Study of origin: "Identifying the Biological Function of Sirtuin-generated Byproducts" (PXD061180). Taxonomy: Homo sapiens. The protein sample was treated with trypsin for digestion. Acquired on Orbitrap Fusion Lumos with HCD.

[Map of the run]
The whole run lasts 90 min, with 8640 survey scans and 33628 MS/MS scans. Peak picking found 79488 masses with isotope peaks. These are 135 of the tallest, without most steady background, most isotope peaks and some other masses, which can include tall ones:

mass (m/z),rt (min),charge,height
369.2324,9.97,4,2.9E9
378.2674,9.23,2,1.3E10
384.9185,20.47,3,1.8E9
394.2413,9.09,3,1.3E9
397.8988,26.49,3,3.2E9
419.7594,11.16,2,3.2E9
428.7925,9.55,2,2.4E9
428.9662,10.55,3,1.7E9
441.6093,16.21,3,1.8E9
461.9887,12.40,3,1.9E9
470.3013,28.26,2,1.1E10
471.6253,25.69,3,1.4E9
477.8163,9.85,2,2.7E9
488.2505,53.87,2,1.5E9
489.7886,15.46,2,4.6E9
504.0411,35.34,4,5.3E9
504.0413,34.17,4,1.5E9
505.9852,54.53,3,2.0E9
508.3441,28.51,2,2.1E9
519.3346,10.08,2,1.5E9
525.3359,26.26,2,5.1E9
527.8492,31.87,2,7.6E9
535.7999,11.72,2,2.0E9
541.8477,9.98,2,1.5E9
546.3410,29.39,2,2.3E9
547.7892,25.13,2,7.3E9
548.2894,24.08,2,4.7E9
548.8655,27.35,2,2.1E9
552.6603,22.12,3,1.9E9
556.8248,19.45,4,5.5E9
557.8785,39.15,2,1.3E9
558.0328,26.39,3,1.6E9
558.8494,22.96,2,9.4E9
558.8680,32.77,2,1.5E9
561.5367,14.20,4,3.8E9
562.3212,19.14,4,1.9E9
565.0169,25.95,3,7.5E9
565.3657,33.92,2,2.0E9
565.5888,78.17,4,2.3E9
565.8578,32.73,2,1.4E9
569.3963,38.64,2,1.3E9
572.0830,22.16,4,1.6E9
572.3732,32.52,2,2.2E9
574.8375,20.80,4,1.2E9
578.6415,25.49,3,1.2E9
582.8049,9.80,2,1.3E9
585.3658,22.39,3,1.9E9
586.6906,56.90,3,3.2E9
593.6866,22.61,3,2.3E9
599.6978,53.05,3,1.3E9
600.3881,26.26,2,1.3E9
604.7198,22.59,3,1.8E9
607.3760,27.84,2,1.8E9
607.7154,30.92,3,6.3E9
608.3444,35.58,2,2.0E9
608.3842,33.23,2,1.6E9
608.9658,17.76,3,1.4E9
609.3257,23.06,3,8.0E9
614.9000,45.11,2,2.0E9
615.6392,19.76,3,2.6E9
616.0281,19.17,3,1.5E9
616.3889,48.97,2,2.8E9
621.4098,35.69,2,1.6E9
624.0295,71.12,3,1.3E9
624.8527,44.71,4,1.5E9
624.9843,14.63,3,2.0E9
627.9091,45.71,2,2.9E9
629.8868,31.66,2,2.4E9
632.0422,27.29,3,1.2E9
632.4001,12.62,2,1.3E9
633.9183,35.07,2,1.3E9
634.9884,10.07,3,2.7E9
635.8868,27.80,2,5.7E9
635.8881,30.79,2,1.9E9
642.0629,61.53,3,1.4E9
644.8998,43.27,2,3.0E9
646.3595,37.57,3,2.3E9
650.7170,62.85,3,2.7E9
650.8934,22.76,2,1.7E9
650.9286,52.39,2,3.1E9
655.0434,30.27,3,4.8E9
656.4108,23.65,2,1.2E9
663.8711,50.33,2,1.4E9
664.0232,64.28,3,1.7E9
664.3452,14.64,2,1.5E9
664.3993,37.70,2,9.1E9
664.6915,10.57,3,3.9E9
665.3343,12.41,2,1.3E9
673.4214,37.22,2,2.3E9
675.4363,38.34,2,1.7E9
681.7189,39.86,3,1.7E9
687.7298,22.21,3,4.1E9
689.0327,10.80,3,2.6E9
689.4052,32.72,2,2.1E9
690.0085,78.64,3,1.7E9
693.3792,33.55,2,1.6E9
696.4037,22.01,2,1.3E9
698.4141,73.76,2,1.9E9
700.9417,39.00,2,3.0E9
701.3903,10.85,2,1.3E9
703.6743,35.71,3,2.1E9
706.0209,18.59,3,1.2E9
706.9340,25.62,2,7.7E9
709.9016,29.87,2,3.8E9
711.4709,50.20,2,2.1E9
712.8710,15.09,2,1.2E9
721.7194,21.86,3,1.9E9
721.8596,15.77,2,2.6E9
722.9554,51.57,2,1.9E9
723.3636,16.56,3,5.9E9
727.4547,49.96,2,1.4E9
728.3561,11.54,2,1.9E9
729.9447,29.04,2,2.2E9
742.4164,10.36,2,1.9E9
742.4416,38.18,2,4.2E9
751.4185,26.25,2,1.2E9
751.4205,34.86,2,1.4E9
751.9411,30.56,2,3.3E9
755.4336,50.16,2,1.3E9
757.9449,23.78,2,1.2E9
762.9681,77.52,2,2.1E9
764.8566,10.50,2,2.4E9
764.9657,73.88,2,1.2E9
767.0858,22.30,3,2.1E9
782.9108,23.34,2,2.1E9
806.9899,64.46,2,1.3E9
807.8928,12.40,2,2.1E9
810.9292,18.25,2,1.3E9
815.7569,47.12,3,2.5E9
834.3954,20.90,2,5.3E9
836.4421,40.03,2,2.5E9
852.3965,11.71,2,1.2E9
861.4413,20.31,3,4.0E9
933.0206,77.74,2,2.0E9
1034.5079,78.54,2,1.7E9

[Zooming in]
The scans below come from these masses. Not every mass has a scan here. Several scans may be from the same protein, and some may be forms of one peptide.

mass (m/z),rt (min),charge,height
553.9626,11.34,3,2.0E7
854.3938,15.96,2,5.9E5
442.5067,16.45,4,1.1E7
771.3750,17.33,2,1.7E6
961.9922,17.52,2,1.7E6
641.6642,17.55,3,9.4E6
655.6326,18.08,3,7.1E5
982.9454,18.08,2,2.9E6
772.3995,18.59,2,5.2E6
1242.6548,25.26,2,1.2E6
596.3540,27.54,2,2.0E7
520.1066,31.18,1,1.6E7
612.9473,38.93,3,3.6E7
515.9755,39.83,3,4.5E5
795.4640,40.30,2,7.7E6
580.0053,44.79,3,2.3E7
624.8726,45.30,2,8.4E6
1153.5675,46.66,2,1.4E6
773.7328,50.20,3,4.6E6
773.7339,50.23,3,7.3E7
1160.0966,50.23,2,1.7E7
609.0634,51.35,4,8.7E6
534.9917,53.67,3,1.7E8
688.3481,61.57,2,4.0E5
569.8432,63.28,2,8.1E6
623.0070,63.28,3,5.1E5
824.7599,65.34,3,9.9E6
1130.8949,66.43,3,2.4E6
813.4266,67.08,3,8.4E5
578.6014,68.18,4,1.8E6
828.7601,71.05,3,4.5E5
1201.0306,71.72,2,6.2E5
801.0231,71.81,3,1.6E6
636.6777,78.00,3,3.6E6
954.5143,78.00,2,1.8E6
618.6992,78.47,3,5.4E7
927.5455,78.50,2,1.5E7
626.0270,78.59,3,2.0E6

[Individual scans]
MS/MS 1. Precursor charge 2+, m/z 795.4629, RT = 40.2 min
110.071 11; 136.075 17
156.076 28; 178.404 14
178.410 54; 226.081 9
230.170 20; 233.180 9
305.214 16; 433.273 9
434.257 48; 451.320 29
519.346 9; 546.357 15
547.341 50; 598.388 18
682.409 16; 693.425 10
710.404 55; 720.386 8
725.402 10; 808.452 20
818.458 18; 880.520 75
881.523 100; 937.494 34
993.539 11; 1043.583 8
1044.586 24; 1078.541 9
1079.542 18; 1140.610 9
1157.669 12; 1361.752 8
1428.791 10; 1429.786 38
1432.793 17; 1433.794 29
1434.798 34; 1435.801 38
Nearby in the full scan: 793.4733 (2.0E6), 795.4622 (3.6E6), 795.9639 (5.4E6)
Suggested sequence: [+304.2071]-ELYPGQFK[+304.2071]
Posterior probability: 0.98
Next best: none in contention
Peak labels: 136.075: immonium Y, 305.214: intact tag, 434.257: b1, 451.320: y1, 519.346: a2, 547.341: b2, 598.388: y2, 682.409: a3, 710.404: b3, 880.520: y5, 1043.583: y6

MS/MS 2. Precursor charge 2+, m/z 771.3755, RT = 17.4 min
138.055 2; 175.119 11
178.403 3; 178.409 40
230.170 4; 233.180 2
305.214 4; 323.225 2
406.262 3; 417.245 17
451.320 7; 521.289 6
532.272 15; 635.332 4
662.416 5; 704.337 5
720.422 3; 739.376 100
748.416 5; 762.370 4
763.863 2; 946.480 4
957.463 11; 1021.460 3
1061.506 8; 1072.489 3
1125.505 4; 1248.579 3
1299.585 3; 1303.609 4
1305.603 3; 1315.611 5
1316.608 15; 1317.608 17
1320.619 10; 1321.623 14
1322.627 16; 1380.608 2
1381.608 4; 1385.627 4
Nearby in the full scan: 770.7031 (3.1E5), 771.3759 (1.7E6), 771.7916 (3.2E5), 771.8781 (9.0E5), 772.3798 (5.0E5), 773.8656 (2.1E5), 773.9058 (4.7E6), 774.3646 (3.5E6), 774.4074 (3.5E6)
Suggested sequence: [+304.2071]-TDNLM[+15.9949]DDIER
Posterior probability: 0.99
Next best: none in contention
Peak labels: 175.119: y1, 305.214: intact tag, 406.262: b1, 417.245: y3, 521.289: b2, 532.272: y4, 635.332: b3, 720.422: a4, 739.376: parent-CH4SO++, 748.416: b4, 762.370: parent-H2O++, 946.480: b6-CH4SO, 957.463: y8-CH4SO, 1021.460: y8, 1061.506: b7-CH4SO, 1072.489: y9-CH4SO, 1125.505: b7

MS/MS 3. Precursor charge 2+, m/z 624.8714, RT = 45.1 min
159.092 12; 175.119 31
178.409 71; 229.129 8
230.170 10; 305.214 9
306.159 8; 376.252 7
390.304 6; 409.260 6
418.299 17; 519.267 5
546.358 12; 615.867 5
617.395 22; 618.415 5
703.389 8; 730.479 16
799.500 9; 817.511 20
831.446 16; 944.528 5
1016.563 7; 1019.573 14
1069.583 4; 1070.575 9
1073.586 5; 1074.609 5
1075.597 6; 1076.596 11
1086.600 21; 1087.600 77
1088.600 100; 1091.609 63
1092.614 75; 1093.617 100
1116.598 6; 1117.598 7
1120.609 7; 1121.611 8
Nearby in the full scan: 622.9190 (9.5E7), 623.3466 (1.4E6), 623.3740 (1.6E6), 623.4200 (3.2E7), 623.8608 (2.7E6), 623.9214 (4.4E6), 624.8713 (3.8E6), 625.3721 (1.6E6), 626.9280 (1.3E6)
Suggested sequence: [+304.2071]-LQAISWAR
Posterior probability: 0.99
Next best: none in contention
Peak labels: 159.092: immonium W, 175.119: y1, 229.129: y2-NH3, 305.214: intact tag, 390.304: a1, 418.299: b1, 519.267: y4, 546.358: b2, 615.867: parent-H2O++, 617.395: b3, 703.389: y6, 730.479: b4, 799.500: b5-H2O, 817.511: b5, 831.446: y7

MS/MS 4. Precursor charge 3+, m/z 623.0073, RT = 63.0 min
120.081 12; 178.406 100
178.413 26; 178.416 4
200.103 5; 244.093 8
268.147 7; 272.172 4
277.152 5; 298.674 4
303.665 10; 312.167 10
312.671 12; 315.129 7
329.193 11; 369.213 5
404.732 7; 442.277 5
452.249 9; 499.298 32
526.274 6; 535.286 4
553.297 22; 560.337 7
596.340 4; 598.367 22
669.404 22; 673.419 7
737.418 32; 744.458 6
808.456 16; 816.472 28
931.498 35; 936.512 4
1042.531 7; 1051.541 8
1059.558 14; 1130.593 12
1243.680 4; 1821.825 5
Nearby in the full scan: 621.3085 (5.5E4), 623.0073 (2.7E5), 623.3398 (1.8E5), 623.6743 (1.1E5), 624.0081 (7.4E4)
Suggested sequence: [+304.2071]-M[+15.9949]TALAQDFAVGLGPR
Posterior probability: 0.99
Next best: none in contention
Peak labels: 120.081: immonium F, 200.103: int(AQ), 244.093: int(QD), 272.172: y2, 312.167: y3-NH3, 315.129: int(AQD), 329.193: y3, 442.277: y4, 452.249: b1, 499.298: y5, 535.286: b2-H2O, 553.297: b2, 560.337: b3-CH4SO, 596.340: a3, 598.367: y6, 669.404: y7, 673.419: b4-CH4SO, 737.418: b4, 744.458: b5-CH4SO, 808.456: b5, 816.472: y8, 931.498: y9, 936.512: b6, 1042.531: y10-NH3, 1051.541: b7, 1059.558: y10, 1130.593: y11, 1243.680: y12

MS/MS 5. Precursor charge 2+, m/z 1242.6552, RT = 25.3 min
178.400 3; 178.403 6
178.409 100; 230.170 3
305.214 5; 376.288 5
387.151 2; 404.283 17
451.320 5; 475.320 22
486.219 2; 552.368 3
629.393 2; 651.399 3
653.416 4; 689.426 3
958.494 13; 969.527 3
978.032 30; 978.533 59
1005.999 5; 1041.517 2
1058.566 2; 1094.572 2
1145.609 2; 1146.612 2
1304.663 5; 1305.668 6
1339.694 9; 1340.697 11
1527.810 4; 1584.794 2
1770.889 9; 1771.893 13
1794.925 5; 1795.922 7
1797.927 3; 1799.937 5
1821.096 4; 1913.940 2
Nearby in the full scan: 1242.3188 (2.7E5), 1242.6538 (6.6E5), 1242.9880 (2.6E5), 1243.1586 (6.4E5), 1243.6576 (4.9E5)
Suggested sequence: [+304.2071]-VAPGPSSGSTPGQVPGSSALSSPR
Posterior probability: 0.90
Next best: none in contention
Peak labels: 305.214: intact tag, 376.288: a1, 404.283: b1, 475.320: b2, 629.393: b4, 958.494: y10, 1145.609: b10, 1146.612: b10 13C, 1339.694: y14, 1340.697: y14 13C, 1584.794: y17

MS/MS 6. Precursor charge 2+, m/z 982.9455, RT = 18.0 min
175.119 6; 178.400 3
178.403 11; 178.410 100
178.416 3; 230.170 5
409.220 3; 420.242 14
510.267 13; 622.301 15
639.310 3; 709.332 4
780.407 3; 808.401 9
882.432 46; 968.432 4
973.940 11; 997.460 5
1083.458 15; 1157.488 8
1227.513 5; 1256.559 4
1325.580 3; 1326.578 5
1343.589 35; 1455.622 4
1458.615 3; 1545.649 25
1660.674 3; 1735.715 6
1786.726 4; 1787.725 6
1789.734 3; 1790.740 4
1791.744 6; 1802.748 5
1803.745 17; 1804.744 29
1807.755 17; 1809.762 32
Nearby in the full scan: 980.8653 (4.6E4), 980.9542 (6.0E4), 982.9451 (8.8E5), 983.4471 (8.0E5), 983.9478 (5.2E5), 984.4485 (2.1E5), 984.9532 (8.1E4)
Suggested sequence: [+304.2071]-DSDSVC[+57.0215]DSGVETSFR
Posterior probability: 0.99
Next best: none in contention
Peak labels: 175.119: y1, 409.220: y3, 420.242: b1, 510.267: y4, 622.301: b3, 639.310: y5, 709.332: b4, 780.407: a5, 808.401: b5, 882.432: y8, 968.432: b6, 973.940: parent-H2O++, 997.460: y9, 1083.458: b7, 1157.488: y10, 1227.513: b9, 1256.559: y11, 1325.580: y12-H2O, 1326.578: b10, 1343.589: y12, 1455.622: b11, 1458.615: y13, 1545.649: y14

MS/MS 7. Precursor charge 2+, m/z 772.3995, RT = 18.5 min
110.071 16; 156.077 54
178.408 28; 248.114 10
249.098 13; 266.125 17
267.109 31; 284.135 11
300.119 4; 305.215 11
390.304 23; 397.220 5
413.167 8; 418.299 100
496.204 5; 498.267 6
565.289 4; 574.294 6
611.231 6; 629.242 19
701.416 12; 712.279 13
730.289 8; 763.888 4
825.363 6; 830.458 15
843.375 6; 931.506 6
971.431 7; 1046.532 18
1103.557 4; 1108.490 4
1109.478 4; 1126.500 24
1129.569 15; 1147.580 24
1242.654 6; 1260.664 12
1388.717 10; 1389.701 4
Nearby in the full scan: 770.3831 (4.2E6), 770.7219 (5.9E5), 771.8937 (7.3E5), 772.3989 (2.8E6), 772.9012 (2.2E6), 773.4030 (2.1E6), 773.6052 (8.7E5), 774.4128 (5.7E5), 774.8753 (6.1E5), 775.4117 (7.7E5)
Suggested sequence: [+304.2071]-IPGEETDTIQH
Posterior probability: 0.99
Next best: none in contention
Peak labels: 110.071: immonium H, 156.077: y1, 266.125: y2-H2O, 267.109: y2-NH3, 284.135: y2, 305.215: intact tag, 390.304: a1, 397.220: y3, 413.167: int(PGEE), 418.299: b1, 498.267: y4, 629.242: int(PGEETD), 701.416: b4, 763.888: parent-NH3++, 830.458: b5, 931.506: b6, 1046.532: b7, 1108.490: y10-H2O, 1109.478: y10-NH3, 1126.500: y10, 1129.569: b8-H2O, 1147.580: b8, 1242.654: b9-H2O, 1260.664: b9, 1388.717: b10

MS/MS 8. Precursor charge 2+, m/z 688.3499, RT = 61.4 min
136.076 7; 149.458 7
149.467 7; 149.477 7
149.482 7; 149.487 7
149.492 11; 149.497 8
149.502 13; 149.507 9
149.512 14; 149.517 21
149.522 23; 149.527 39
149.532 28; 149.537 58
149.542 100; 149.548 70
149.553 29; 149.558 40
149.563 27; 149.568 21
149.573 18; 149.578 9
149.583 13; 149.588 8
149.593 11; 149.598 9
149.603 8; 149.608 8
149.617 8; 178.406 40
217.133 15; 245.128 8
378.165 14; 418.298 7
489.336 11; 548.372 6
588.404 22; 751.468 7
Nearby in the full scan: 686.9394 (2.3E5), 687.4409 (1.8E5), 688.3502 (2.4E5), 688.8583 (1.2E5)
Suggested sequence: [+304.2071]-IAVYSC[+57.0215]PFD
Posterior probability: 0.55
Next best: none in contention
Peak labels: 136.076: immonium Y, 378.165: y3, 418.298: b1, 489.336: b2, 588.404: b3, 751.468: b4

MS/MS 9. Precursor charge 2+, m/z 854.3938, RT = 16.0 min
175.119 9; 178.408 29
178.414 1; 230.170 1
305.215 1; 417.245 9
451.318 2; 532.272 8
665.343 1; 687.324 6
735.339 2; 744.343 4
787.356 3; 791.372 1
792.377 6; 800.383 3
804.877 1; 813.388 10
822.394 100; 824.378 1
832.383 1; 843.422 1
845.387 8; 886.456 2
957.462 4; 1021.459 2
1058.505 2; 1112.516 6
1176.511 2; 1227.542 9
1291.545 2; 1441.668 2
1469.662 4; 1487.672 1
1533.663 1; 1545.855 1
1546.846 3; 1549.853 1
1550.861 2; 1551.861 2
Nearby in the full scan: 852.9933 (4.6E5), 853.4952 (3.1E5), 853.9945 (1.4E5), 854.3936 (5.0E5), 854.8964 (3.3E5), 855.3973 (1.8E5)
Suggested sequence: [+304.2071]-GSTDNLM[+15.9949]DDIER with a sodium ion in place of a proton (+21.982 Da) (unlocalised)
Posterior probability: 0.40
Next best: none in contention
Peak labels: 175.119: y1, 305.215: intact tag, 417.245: y3, 532.272: y4, 687.324: b4, 822.394: parent-CH4SO++, 843.422: y7-CH4SO, 845.387: parent-H2O++, 957.462: y8-CH4SO, 1021.459: y8, 1112.516: b8-CH4SO, 1176.511: b8, 1227.542: b9-CH4SO, 1291.545: b9, 1469.662: b11-CH4SO, 1533.663: b11

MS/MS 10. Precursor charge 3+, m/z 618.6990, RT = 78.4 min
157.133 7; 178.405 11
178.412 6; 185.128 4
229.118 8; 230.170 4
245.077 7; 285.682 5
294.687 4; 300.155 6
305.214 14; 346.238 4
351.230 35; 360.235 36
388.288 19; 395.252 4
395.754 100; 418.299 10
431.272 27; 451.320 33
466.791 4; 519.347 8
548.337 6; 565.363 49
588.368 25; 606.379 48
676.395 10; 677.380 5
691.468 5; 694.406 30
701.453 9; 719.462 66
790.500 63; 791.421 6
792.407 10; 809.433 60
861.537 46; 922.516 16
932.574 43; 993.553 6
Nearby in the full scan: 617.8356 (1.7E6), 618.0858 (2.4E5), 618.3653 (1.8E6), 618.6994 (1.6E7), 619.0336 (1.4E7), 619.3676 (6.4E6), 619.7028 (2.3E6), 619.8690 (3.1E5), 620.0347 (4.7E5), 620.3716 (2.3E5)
Suggested sequence: [+304.2071]-LTSLAAALDENK[+304.2071]
Posterior probability: 0.99
Next best: none in contention
Peak labels: 157.133: int(LA-CO), 185.128: int(LA), 229.118: int(LD), 245.077: int(DE), 300.155: int(ALD), 305.214: intact tag, 418.299: b1, 451.320: y1, 519.347: b2, 548.337: y2-NH3, 565.363: y2, 588.368: b3-H2O, 606.379: b3, 676.395: y3-H2O, 677.380: y3-NH3, 691.468: a4, 694.406: y3, 701.453: b4-H2O, 719.462: b4, 790.500: b5, 791.421: y4-H2O, 792.407: y4-NH3, 809.433: y4, 861.537: b6, 922.516: y5, 932.574: b7, 993.553: y6

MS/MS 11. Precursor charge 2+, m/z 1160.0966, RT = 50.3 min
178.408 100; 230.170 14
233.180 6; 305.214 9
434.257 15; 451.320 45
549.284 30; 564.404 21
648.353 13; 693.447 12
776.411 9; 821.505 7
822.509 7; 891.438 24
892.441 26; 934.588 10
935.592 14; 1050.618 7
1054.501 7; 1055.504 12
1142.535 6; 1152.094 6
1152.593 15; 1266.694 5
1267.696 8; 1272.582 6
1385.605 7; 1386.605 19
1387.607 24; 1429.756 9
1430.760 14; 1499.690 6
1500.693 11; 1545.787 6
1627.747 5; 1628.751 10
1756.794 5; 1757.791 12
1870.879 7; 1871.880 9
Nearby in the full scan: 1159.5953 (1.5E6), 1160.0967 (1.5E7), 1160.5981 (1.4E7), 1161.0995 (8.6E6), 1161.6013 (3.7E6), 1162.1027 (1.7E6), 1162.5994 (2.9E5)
Suggested sequence: [+304.2071]-EDVQDYSEDLQEIK[+304.2071]
Posterior probability: 0.99
Next best: none in contention
Peak labels: 305.214: intact tag, 434.257: b1, 451.320: y1, 549.284: b2, 564.404: y2, 648.353: b3, 693.447: y3, 776.411: b4, 821.505: y4, 822.509: y4 13C, 891.438: b5, 892.441: b5 13C, 934.588: y5, 1054.501: b6, 1385.605: b9

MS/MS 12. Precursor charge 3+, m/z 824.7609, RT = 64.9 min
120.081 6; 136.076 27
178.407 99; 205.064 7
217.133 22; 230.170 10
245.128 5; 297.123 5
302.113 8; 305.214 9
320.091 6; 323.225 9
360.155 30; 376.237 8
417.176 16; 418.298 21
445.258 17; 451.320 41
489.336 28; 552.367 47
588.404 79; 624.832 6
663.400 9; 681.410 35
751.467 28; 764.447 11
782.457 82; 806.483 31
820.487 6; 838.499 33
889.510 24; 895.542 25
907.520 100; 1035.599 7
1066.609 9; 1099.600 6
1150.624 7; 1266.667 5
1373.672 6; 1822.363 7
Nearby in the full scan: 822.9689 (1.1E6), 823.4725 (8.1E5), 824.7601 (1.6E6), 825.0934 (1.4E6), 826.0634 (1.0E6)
Suggested sequence: [+304.2071]-IAVYSC[+57.0215]P[+15.9949]FDGM[+15.9949]ITETK[+304.2071]
Posterior probability: 0.70
Next best: none in contention
Peak labels: 120.081: immonium F, 136.076: immonium Y, 205.064: int(GM[+15.9949]), 305.214: intact tag, 320.091: int(DGM[+15.9949]), 418.298: b1, 451.320: y1, 489.336: b2, 552.367: y2, 588.404: b3, 663.400: y3-H2O, 681.410: y3, 751.467: b4, 764.447: y4-H2O, 782.457: y4, 820.487: b5-H2O, 838.499: b5, 895.542: y5, 1035.599: y7-CH4SO, 1099.600: y7, 1150.624: y8-CH4SO, 1373.672: b9

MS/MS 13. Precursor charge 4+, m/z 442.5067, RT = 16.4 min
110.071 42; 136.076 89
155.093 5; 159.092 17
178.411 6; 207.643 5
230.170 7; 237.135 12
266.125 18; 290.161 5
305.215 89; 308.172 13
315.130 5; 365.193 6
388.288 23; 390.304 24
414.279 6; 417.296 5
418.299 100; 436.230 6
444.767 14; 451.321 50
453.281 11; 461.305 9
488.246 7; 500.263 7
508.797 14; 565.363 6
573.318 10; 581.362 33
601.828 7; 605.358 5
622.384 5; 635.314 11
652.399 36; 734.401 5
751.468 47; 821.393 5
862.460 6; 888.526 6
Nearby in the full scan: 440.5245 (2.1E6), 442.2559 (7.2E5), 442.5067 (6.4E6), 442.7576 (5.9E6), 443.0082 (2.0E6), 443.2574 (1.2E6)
Suggested sequence: [+304.2071]-LYAVHQEGNK[+304.2071]
Posterior probability: 0.99
Next best: none in contention
Peak labels: 110.071: immonium H, 136.076: immonium Y, 237.135: int(VH), 266.125: int(HQ), 305.215: intact tag, 308.172: int(AVH), 315.130: int(QEG), 365.193: int(VHQ), 390.304: a1, 418.299: b1, 436.230: int(AVHQ), 444.767: b5++, 451.321: y1, 500.263: y6-NH3++, 508.797: b6++, 565.363: y2, 573.318: b7++, 581.362: b2, 601.828: b8++, 605.358: y3-NH3, 622.384: y3, 652.399: b3, 734.401: y4-NH3, 751.468: b4, 862.460: y5-NH3, 888.526: b5

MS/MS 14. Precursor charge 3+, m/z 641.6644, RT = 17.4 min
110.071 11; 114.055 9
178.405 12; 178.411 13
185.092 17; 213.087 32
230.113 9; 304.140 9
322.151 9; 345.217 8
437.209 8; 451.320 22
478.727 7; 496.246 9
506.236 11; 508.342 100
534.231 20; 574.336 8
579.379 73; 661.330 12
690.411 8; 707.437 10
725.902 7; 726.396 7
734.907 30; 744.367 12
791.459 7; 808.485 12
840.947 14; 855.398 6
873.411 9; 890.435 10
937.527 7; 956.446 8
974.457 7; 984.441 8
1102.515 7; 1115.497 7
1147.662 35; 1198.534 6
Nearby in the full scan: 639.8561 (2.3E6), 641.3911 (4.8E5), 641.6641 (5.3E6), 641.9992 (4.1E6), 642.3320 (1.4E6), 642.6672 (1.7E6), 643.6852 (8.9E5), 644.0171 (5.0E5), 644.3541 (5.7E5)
Suggested sequence: [+42.0106]-AEPDPSHPLETQAGK[+304.2071]
Posterior probability: 0.99
Next best: none in contention
Peak labels: 110.071: immonium H, 114.055: b1, 185.092: int(PS), 213.087: int(PD), 230.113: int(TQ), 304.140: int(PSH-H2O), 322.151: int(PSH), 451.320: y1, 508.342: y2, 534.231: int(PDPSH), 574.336: y8++, 579.379: y3, 661.330: int(PSHPLE), 690.411: y4-NH3, 707.437: y4, 725.902: y11-H2O++, 726.396: y11-NH3++, 734.907: y11++, 791.459: y5-NH3, 808.485: y5, 840.947: y13++, 937.527: y6, 1115.497: b10, 1147.662: y8, 1198.534: b11-H2O

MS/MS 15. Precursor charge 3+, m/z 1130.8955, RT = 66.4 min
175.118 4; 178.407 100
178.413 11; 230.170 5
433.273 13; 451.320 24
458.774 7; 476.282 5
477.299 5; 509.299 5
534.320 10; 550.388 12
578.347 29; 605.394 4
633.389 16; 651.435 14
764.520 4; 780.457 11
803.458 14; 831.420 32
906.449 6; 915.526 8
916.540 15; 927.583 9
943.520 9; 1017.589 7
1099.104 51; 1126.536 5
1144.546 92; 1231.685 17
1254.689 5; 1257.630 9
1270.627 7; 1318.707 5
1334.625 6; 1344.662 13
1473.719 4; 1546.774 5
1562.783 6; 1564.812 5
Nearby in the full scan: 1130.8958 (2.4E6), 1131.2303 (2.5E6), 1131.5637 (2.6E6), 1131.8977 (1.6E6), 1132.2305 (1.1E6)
Suggested sequence: [+304.2071]-ATTPQLTDVSEDLDQQSLPSEPEETLSR
Posterior probability: 0.99
Next best: none in contention
Peak labels: 175.118: y1, 476.282: y4, 477.299: b2, 578.347: b3, 803.458: b5, 831.420: y7, 916.540: b6, 1017.589: b7, 1126.536: y10-H2O, 1144.546: y10, 1231.685: b9, 1257.630: y11, 1318.707: b10, 1344.662: y12, 1562.783: b12

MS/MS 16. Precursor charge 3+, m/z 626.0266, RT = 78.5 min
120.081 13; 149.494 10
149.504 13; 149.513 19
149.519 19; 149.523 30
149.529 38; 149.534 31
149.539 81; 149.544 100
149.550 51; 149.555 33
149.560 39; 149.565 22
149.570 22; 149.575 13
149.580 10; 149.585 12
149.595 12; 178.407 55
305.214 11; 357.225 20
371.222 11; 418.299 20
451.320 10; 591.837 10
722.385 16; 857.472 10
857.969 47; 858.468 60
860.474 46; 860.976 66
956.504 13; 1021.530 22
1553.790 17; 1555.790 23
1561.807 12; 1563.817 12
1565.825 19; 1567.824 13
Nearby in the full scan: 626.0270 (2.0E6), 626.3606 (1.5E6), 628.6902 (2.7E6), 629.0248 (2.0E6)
Suggested sequence: unknown

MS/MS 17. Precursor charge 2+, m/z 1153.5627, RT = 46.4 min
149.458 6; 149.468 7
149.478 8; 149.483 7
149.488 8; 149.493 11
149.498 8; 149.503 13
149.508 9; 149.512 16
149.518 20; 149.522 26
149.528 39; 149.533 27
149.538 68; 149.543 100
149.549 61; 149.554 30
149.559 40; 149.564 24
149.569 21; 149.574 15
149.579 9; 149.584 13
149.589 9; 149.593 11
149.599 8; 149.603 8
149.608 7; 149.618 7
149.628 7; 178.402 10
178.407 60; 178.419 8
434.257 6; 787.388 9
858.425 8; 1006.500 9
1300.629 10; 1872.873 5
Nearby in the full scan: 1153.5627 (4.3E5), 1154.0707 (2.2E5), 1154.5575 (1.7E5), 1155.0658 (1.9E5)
Suggested sequence: [+304.2071]-ESIQEDLAEEAPC[+57.0215]LQGGR
Posterior probability: 0.60
Next best: none in contention
Peak labels: 434.257: b1, 787.388: y7, 858.425: y8, 1006.500: b6, 1300.629: y12, 1872.873: y17

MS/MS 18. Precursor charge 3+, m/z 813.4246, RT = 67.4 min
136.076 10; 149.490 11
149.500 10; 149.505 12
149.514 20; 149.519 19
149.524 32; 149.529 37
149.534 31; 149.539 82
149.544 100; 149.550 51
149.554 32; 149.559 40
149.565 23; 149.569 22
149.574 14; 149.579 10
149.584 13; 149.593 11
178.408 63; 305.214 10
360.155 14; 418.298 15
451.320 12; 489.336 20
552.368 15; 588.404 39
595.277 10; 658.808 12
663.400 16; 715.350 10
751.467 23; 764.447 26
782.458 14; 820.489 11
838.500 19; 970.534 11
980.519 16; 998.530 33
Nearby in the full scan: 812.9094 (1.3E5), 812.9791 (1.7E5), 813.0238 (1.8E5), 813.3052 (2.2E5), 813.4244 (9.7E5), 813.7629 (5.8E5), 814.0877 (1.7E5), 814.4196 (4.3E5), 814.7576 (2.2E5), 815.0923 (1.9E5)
Suggested sequence: [+304.2071]-IAVYSC[+57.0215]PFD[-18.0106]GM[+15.9949]ITETK[+304.2071]
Posterior probability: 0.35
Next best: [+304.2071]-IAVYSC[+57.0215]PFDGM[+15.9949]ITE[-18.0106]TK[+304.2071] - 0.35; [+304.2071]-IAVYSC[+57.0215]PFDGM[+15.9949]IT[-18.0106]ETK[+304.2071] - 0.20
The peaks do not settle the modification site.
Peak labels, assuming the first: 136.076: immonium Y, 305.214: intact tag, 418.298: b1, 451.320: y1, 489.336: b2, 552.368: y2, 588.404: b3, 663.400: y3-H2O, 751.467: b4, 764.447: y4-H2O, 782.458: y4, 820.489: b5-H2O, 838.500: b5, 970.534: a6, 980.519: b6-H2O, 998.530: b6

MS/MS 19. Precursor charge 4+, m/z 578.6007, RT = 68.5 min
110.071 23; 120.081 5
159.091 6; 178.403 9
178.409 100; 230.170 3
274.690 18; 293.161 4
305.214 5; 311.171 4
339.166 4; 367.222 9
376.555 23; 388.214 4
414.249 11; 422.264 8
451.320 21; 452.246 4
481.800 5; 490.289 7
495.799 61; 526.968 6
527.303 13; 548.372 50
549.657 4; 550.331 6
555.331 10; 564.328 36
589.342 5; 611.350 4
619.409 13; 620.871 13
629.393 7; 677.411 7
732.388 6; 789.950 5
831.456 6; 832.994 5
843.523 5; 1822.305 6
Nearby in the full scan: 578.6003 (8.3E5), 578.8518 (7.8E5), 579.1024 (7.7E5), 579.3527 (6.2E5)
Suggested sequence: no reliable match

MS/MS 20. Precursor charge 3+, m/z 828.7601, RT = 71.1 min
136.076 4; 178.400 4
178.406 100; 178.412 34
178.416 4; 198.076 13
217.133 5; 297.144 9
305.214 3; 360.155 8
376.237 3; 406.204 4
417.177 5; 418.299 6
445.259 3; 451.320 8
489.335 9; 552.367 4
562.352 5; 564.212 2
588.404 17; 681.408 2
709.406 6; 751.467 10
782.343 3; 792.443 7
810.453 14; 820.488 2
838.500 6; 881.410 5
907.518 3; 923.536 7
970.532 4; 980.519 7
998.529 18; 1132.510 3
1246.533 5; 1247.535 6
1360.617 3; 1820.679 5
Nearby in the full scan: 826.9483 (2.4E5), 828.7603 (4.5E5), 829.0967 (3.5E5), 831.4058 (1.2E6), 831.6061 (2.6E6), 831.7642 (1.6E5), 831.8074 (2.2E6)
Suggested sequence: [+304.2071]-IAVYSC[+57.0215]PFDGM[+15.9949]IT[+27.9949]ETK[+304.2071]
Posterior probability: 0.70
Next best: [+304.2071]-IAVYSC[+57.0215]PFDGM[+15.9949]ITET[+27.9949]K[+304.2071] - 0.15
The peaks do not settle the modification site.
Peak labels, assuming the first: 136.076: immonium Y, 305.214: intact tag, 360.155: int(PFD), 417.177: int(PFDG), 418.299: b1, 451.320: y1, 489.335: b2, 552.367: y2, 564.212: int(PFDGM[+15.9949]), 588.404: b3, 681.408: y3, 751.467: b4, 792.443: y4-H2O, 810.453: y4, 820.488: b5-H2O, 838.500: b5, 923.536: y5, 970.532: a6, 980.519: b6-H2O, 998.529: b6

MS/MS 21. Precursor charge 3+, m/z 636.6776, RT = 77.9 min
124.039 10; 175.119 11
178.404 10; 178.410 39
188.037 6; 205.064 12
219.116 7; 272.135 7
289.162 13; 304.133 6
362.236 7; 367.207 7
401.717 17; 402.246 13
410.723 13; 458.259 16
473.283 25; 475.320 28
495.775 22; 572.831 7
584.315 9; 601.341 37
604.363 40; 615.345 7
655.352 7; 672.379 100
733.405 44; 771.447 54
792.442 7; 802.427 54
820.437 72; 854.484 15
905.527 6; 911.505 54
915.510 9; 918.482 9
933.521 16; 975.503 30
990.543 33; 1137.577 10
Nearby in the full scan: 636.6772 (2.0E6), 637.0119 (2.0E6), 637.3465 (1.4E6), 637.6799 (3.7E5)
Suggested sequence: [+304.2071]-GLEESLGM[+15.9949]VAQALNR
Posterior probability: 0.99
Next best: none in contention
Peak labels: 175.119: y1, 205.064: int(GM[+15.9949]), 272.135: y2-NH3, 289.162: y2, 304.133: int(GM[+15.9949]V), 362.236: b1, 402.246: y3, 473.283: y4, 475.320: b2, 584.315: y5-NH3, 601.341: y5, 604.363: b3, 615.345: parent-CH4SO+++, 655.352: y6-NH3, 672.379: y6, 733.405: b4, 771.447: y7, 792.442: a5, 802.427: b5-H2O, 820.437: b5, 854.484: y8-CH4SO, 905.527: a6, 911.505: y9-CH4SO, 915.510: b6-H2O, 918.482: y8, 933.521: b6, 975.503: y9, 990.543: b7, 1137.577: b8

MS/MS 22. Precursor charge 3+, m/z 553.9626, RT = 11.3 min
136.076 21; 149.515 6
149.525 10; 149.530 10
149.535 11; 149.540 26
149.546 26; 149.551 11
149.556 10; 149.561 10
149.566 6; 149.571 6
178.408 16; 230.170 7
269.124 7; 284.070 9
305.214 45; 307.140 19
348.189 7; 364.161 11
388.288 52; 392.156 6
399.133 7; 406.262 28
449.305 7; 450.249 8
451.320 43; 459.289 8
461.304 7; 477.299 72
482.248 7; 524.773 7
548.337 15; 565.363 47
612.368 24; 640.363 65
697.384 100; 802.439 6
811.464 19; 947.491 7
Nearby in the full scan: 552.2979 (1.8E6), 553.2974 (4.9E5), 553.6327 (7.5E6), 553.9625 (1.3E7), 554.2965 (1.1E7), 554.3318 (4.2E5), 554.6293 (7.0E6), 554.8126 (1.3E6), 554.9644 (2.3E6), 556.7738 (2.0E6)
Suggested sequence: [+304.2071]-TAYGPN[-17.0265]GM[+15.9949]NK[+304.2071]
Posterior probability: 0.50
Next best: [+304.2071]-TAYGPNGM[+15.9949]N[-17.0265]K[+304.2071] - 0.20
The peaks do not settle the modification site.
Peak labels, assuming the first: 136.076: immonium Y, 305.214: intact tag, 348.189: y3-NH3++, 399.133: int(PN[-17.0265]GM[+15.9949]), 406.262: b1, 449.305: a2, 450.249: y6-CH4SO++, 451.320: y1, 459.289: b2-H2O, 477.299: b2, 482.248: y6++, 548.337: y2-NH3, 565.363: y2, 612.368: a3, 640.363: b3, 697.384: b4, 802.439: y5-CH4SO

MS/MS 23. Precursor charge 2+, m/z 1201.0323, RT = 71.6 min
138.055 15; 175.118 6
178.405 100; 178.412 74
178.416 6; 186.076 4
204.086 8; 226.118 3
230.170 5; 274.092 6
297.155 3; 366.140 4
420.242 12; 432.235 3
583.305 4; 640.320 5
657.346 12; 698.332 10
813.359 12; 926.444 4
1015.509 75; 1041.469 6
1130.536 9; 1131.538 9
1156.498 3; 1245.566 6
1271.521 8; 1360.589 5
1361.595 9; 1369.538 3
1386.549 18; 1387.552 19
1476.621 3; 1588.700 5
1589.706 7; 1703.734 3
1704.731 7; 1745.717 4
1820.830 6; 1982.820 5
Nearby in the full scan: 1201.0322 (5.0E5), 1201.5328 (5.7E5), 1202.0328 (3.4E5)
Suggested sequence: [+304.2071]-DYDDIDDDDPFNPQAWR
Posterior probability: 0.99
Next best: none in contention
Peak labels: 175.118: y1, 226.118: int(PQ), 297.155: int(PQA), 420.242: b1, 432.235: y3, 583.305: b2, 640.320: y5-NH3, 657.346: y5, 698.332: b3, 813.359: b4, 926.444: b5, 1015.509: y8, 1041.469: b6, 1130.536: y9, 1131.538: y9 13C, 1156.498: b7, 1245.566: y10, 1271.521: b8, 1360.589: y11, 1386.549: b9, 1387.552: b9 13C, 1588.700: y13, 1589.706: y13 13C, 1703.734: y14

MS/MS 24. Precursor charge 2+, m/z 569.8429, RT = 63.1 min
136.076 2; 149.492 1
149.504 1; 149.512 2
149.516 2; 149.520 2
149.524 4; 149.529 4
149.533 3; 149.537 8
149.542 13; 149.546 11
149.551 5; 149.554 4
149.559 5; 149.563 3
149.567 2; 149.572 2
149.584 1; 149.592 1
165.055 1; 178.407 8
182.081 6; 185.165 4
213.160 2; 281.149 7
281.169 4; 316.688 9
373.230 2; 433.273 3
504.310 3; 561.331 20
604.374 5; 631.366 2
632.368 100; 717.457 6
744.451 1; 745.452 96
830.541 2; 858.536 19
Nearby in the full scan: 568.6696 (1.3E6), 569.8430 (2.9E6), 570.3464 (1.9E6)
Suggested sequence: [+304.2071]-GAAGALLVY
Posterior probability: 0.99
Next best: none in contention
Peak labels: 136.076: immonium Y, 182.081: y1, 185.165: int(LV-CO), 213.160: int(LV), 281.149: y2, 433.273: b2, 504.310: b3, 561.331: b4, 604.374: a5, 632.368: b5, 717.457: a6, 745.452: b6, 830.541: a7, 858.536: b7

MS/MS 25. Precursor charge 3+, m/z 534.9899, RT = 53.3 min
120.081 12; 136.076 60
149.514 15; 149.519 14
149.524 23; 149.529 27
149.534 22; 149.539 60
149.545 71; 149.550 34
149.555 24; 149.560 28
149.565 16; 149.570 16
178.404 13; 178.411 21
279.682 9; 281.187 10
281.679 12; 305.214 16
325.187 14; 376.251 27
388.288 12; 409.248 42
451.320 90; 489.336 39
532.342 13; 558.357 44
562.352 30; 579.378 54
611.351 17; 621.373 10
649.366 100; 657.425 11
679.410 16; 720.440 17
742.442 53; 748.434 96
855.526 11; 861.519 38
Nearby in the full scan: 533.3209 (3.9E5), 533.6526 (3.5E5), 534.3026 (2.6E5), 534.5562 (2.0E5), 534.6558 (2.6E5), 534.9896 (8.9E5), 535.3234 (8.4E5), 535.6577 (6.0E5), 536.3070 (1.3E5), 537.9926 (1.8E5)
Suggested sequence: [+304.2071]-ALC[+57.0215]VLYQK[+304.2071]
Posterior probability: 0.99
Next best: none in contention
Peak labels: 136.076: immonium Y, 281.679: y2-NH3++, 305.214: intact tag, 376.251: b1, 451.320: y1, 489.336: b2, 562.352: y2-NH3, 579.378: y2, 621.373: a3, 649.366: b3, 720.440: a4, 742.442: y3, 748.434: b4, 855.526: y4, 861.519: b5

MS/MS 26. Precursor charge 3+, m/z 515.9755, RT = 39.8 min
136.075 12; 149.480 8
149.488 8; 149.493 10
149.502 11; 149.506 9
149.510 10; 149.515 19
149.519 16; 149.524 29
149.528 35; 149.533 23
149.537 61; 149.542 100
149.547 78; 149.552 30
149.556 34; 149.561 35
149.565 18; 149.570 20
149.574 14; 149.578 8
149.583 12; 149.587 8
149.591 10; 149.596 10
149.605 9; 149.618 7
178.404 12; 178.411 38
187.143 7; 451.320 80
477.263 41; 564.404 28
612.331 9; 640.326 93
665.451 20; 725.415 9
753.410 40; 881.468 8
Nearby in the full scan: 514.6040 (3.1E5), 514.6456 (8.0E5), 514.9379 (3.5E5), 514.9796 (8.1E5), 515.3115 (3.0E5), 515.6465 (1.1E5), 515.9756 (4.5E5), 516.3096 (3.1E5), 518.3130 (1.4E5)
Suggested sequence: [+304.2071]-GDYLQTLK[+304.2071]
Posterior probability: 0.95
Next best: none in contention
Peak labels: 136.075: immonium Y, 451.320: y1, 477.263: b2, 564.404: y2, 612.331: a3, 640.326: b3, 665.451: y3, 725.415: a4, 753.410: b4, 881.468: b5

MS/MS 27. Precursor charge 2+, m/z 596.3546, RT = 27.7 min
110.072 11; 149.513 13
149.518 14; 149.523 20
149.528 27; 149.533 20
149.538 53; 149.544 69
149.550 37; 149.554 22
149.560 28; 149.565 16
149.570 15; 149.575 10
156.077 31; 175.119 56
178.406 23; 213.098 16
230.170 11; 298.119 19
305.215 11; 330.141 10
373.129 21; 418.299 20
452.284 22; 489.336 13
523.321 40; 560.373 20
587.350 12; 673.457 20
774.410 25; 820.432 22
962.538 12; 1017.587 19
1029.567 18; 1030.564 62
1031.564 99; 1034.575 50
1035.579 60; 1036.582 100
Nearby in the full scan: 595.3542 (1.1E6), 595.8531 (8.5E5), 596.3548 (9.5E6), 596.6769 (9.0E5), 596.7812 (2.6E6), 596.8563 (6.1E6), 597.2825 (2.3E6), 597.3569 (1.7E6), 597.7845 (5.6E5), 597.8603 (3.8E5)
Suggested sequence: [+304.2071]-LAALTAGDR
Posterior probability: 0.99
Next best: none in contention
Peak labels: 175.119: y1, 305.215: intact tag, 330.141: y3-NH3, 418.299: b1, 489.336: b2, 560.373: b3, 587.350: parent-H2O++, 673.457: b4, 774.410: y8, 1017.587: b8

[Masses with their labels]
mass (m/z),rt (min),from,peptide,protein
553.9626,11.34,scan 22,[+304.2071]-TAYGPN[-17.0265]GM[+15.9949]NK[+304.2071] (uncertain),"CCT8, if the peptide is right"
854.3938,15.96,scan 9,[+304.2071]-GSTDNLM[+15.9949]DDIER with a sodium ion in place of a proton (+21.982 Da); the site is not settled (only a guess),"CCT8, if the peptide is right"
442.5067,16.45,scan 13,[+304.2071]-LYAVHQEGNK[+304.2071],CCT8
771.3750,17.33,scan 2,[+304.2071]-TDNLM[+15.9949]DDIER,CCT8
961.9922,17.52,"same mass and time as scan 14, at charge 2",[+42.0106]-AEPDPSHPLETQAGK[+304.2071],SIRT2
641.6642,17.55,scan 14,[+42.0106]-AEPDPSHPLETQAGK[+304.2071],SIRT2
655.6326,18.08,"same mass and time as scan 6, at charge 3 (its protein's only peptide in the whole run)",[+304.2071]-DSDSVC[+57.0215]DSGVETSFR,NFKB1 (rests on one peptide)
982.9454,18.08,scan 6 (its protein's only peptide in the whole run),[+304.2071]-DSDSVC[+57.0215]DSGVETSFR,NFKB1 (rests on one peptide)
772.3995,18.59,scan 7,[+304.2071]-IPGEETDTIQH,CPT1A
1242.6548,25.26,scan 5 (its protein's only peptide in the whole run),[+304.2071]-VAPGPSSGSTPGQVPGSSALSSPR,NAV1 (rests on one peptide)
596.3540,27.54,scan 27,[+304.2071]-LAALTAGDR,CPT1A
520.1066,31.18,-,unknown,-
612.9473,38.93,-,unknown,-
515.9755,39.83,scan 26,[+304.2071]-GDYLQTLK[+304.2071],TTYH2
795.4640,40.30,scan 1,[+304.2071]-ELYPGQFK[+304.2071],SIRT2
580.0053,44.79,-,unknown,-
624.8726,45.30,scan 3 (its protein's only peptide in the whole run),[+304.2071]-LQAISWAR,CTPS2 (rests on one peptide)
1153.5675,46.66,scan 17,[+304.2071]-ESIQEDLAEEAPC[+57.0215]LQGGR (uncertain),"INPPL1, if the peptide is right"
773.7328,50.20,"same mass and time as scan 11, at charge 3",[+304.2071]-EDVQDYSEDLQEIK[+304.2071],LETM1
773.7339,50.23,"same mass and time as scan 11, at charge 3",[+304.2071]-EDVQDYSEDLQEIK[+304.2071],LETM1
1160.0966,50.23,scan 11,[+304.2071]-EDVQDYSEDLQEIK[+304.2071],LETM1
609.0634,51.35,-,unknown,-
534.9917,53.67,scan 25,[+304.2071]-ALC[+57.0215]VLYQK[+304.2071],INPPL1
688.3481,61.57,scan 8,[+304.2071]-IAVYSC[+57.0215]PFD (uncertain),"CCT8, if the peptide is right"
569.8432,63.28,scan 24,[+304.2071]-GAAGALLVY,RAB2A (or a close relative)
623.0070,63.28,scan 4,[+304.2071]-M[+15.9949]TALAQDFAVGLGPR,CPT1A
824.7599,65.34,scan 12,[+304.2071]-IAVYSC[+57.0215]P[+15.9949]FDGM[+15.9949]ITETK[+304.2071] (uncertain),"CCT8, if the peptide is right"
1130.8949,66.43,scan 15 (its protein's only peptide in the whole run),[+304.2071]-ATTPQLTDVSEDLDQQSLPSEPEETLSR,RETREG2 (rests on one peptide)
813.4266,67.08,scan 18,[+304.2071]-IAVYSC[+57.0215]PFD[-18.0106]GM[+15.9949]ITETK[+304.2071] (site uncertain),CCT8
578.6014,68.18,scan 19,unknown,-
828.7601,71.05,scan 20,[+304.2071]-IAVYSC[+57.0215]PFDGM[+15.9949]IT[+27.9949]ETK[+304.2071] (site uncertain),CCT8
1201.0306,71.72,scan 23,[+304.2071]-DYDDIDDDDPFNPQAWR,TTYH2
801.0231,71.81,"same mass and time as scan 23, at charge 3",[+304.2071]-DYDDIDDDDPFNPQAWR,TTYH2
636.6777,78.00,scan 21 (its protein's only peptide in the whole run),[+304.2071]-GLEESLGM[+15.9949]VAQALNR,OVCA2 (rests on one peptide)
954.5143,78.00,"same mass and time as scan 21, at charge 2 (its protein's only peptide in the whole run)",[+304.2071]-GLEESLGM[+15.9949]VAQALNR,OVCA2 (rests on one peptide)
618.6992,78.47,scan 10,[+304.2071]-LTSLAAALDENK[+304.2071],LETM1
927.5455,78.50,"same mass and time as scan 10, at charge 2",[+304.2071]-LTSLAAALDENK[+304.2071],LETM1
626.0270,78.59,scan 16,unknown,-

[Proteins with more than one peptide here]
- Scans 1 and 14: 2 peptides of NAD-dependent protein deacetylase sirtuin-2 (SIRT2, Q8IXJ6). These scans cover residues 2-16 and 137-144 of its 389 residues.
- Scans 2, 13, 18 and 20: 3 peptides of T-complex protein 1 subunit theta (CCT8, P50990). These scans cover residues 239-254, 381-390 and 467-476 of its 548 residues. Scans 8, 9, 12 and 22 may belong here too.
- Scans 4, 7 and 27: 3 peptides of Carnitine O-palmitoyltransferase 1, liver isoform (CPT1A, P50416). These scans cover residues 202-216, 317-327 and 380-388 of its 773 residues.
- Scans 10 and 11: 2 peptides of Mitochondrial proton/calcium exchanger protein (LETM1, O95202). These scans cover residues 574-587 and 668-679 of its 739 residues.
- Scans 23 and 26: 2 peptides of Protein tweety homolog 2 (TTYH2, Q9BSA4). These scans cover residues 165-172 and 423-439 of its 534 residues.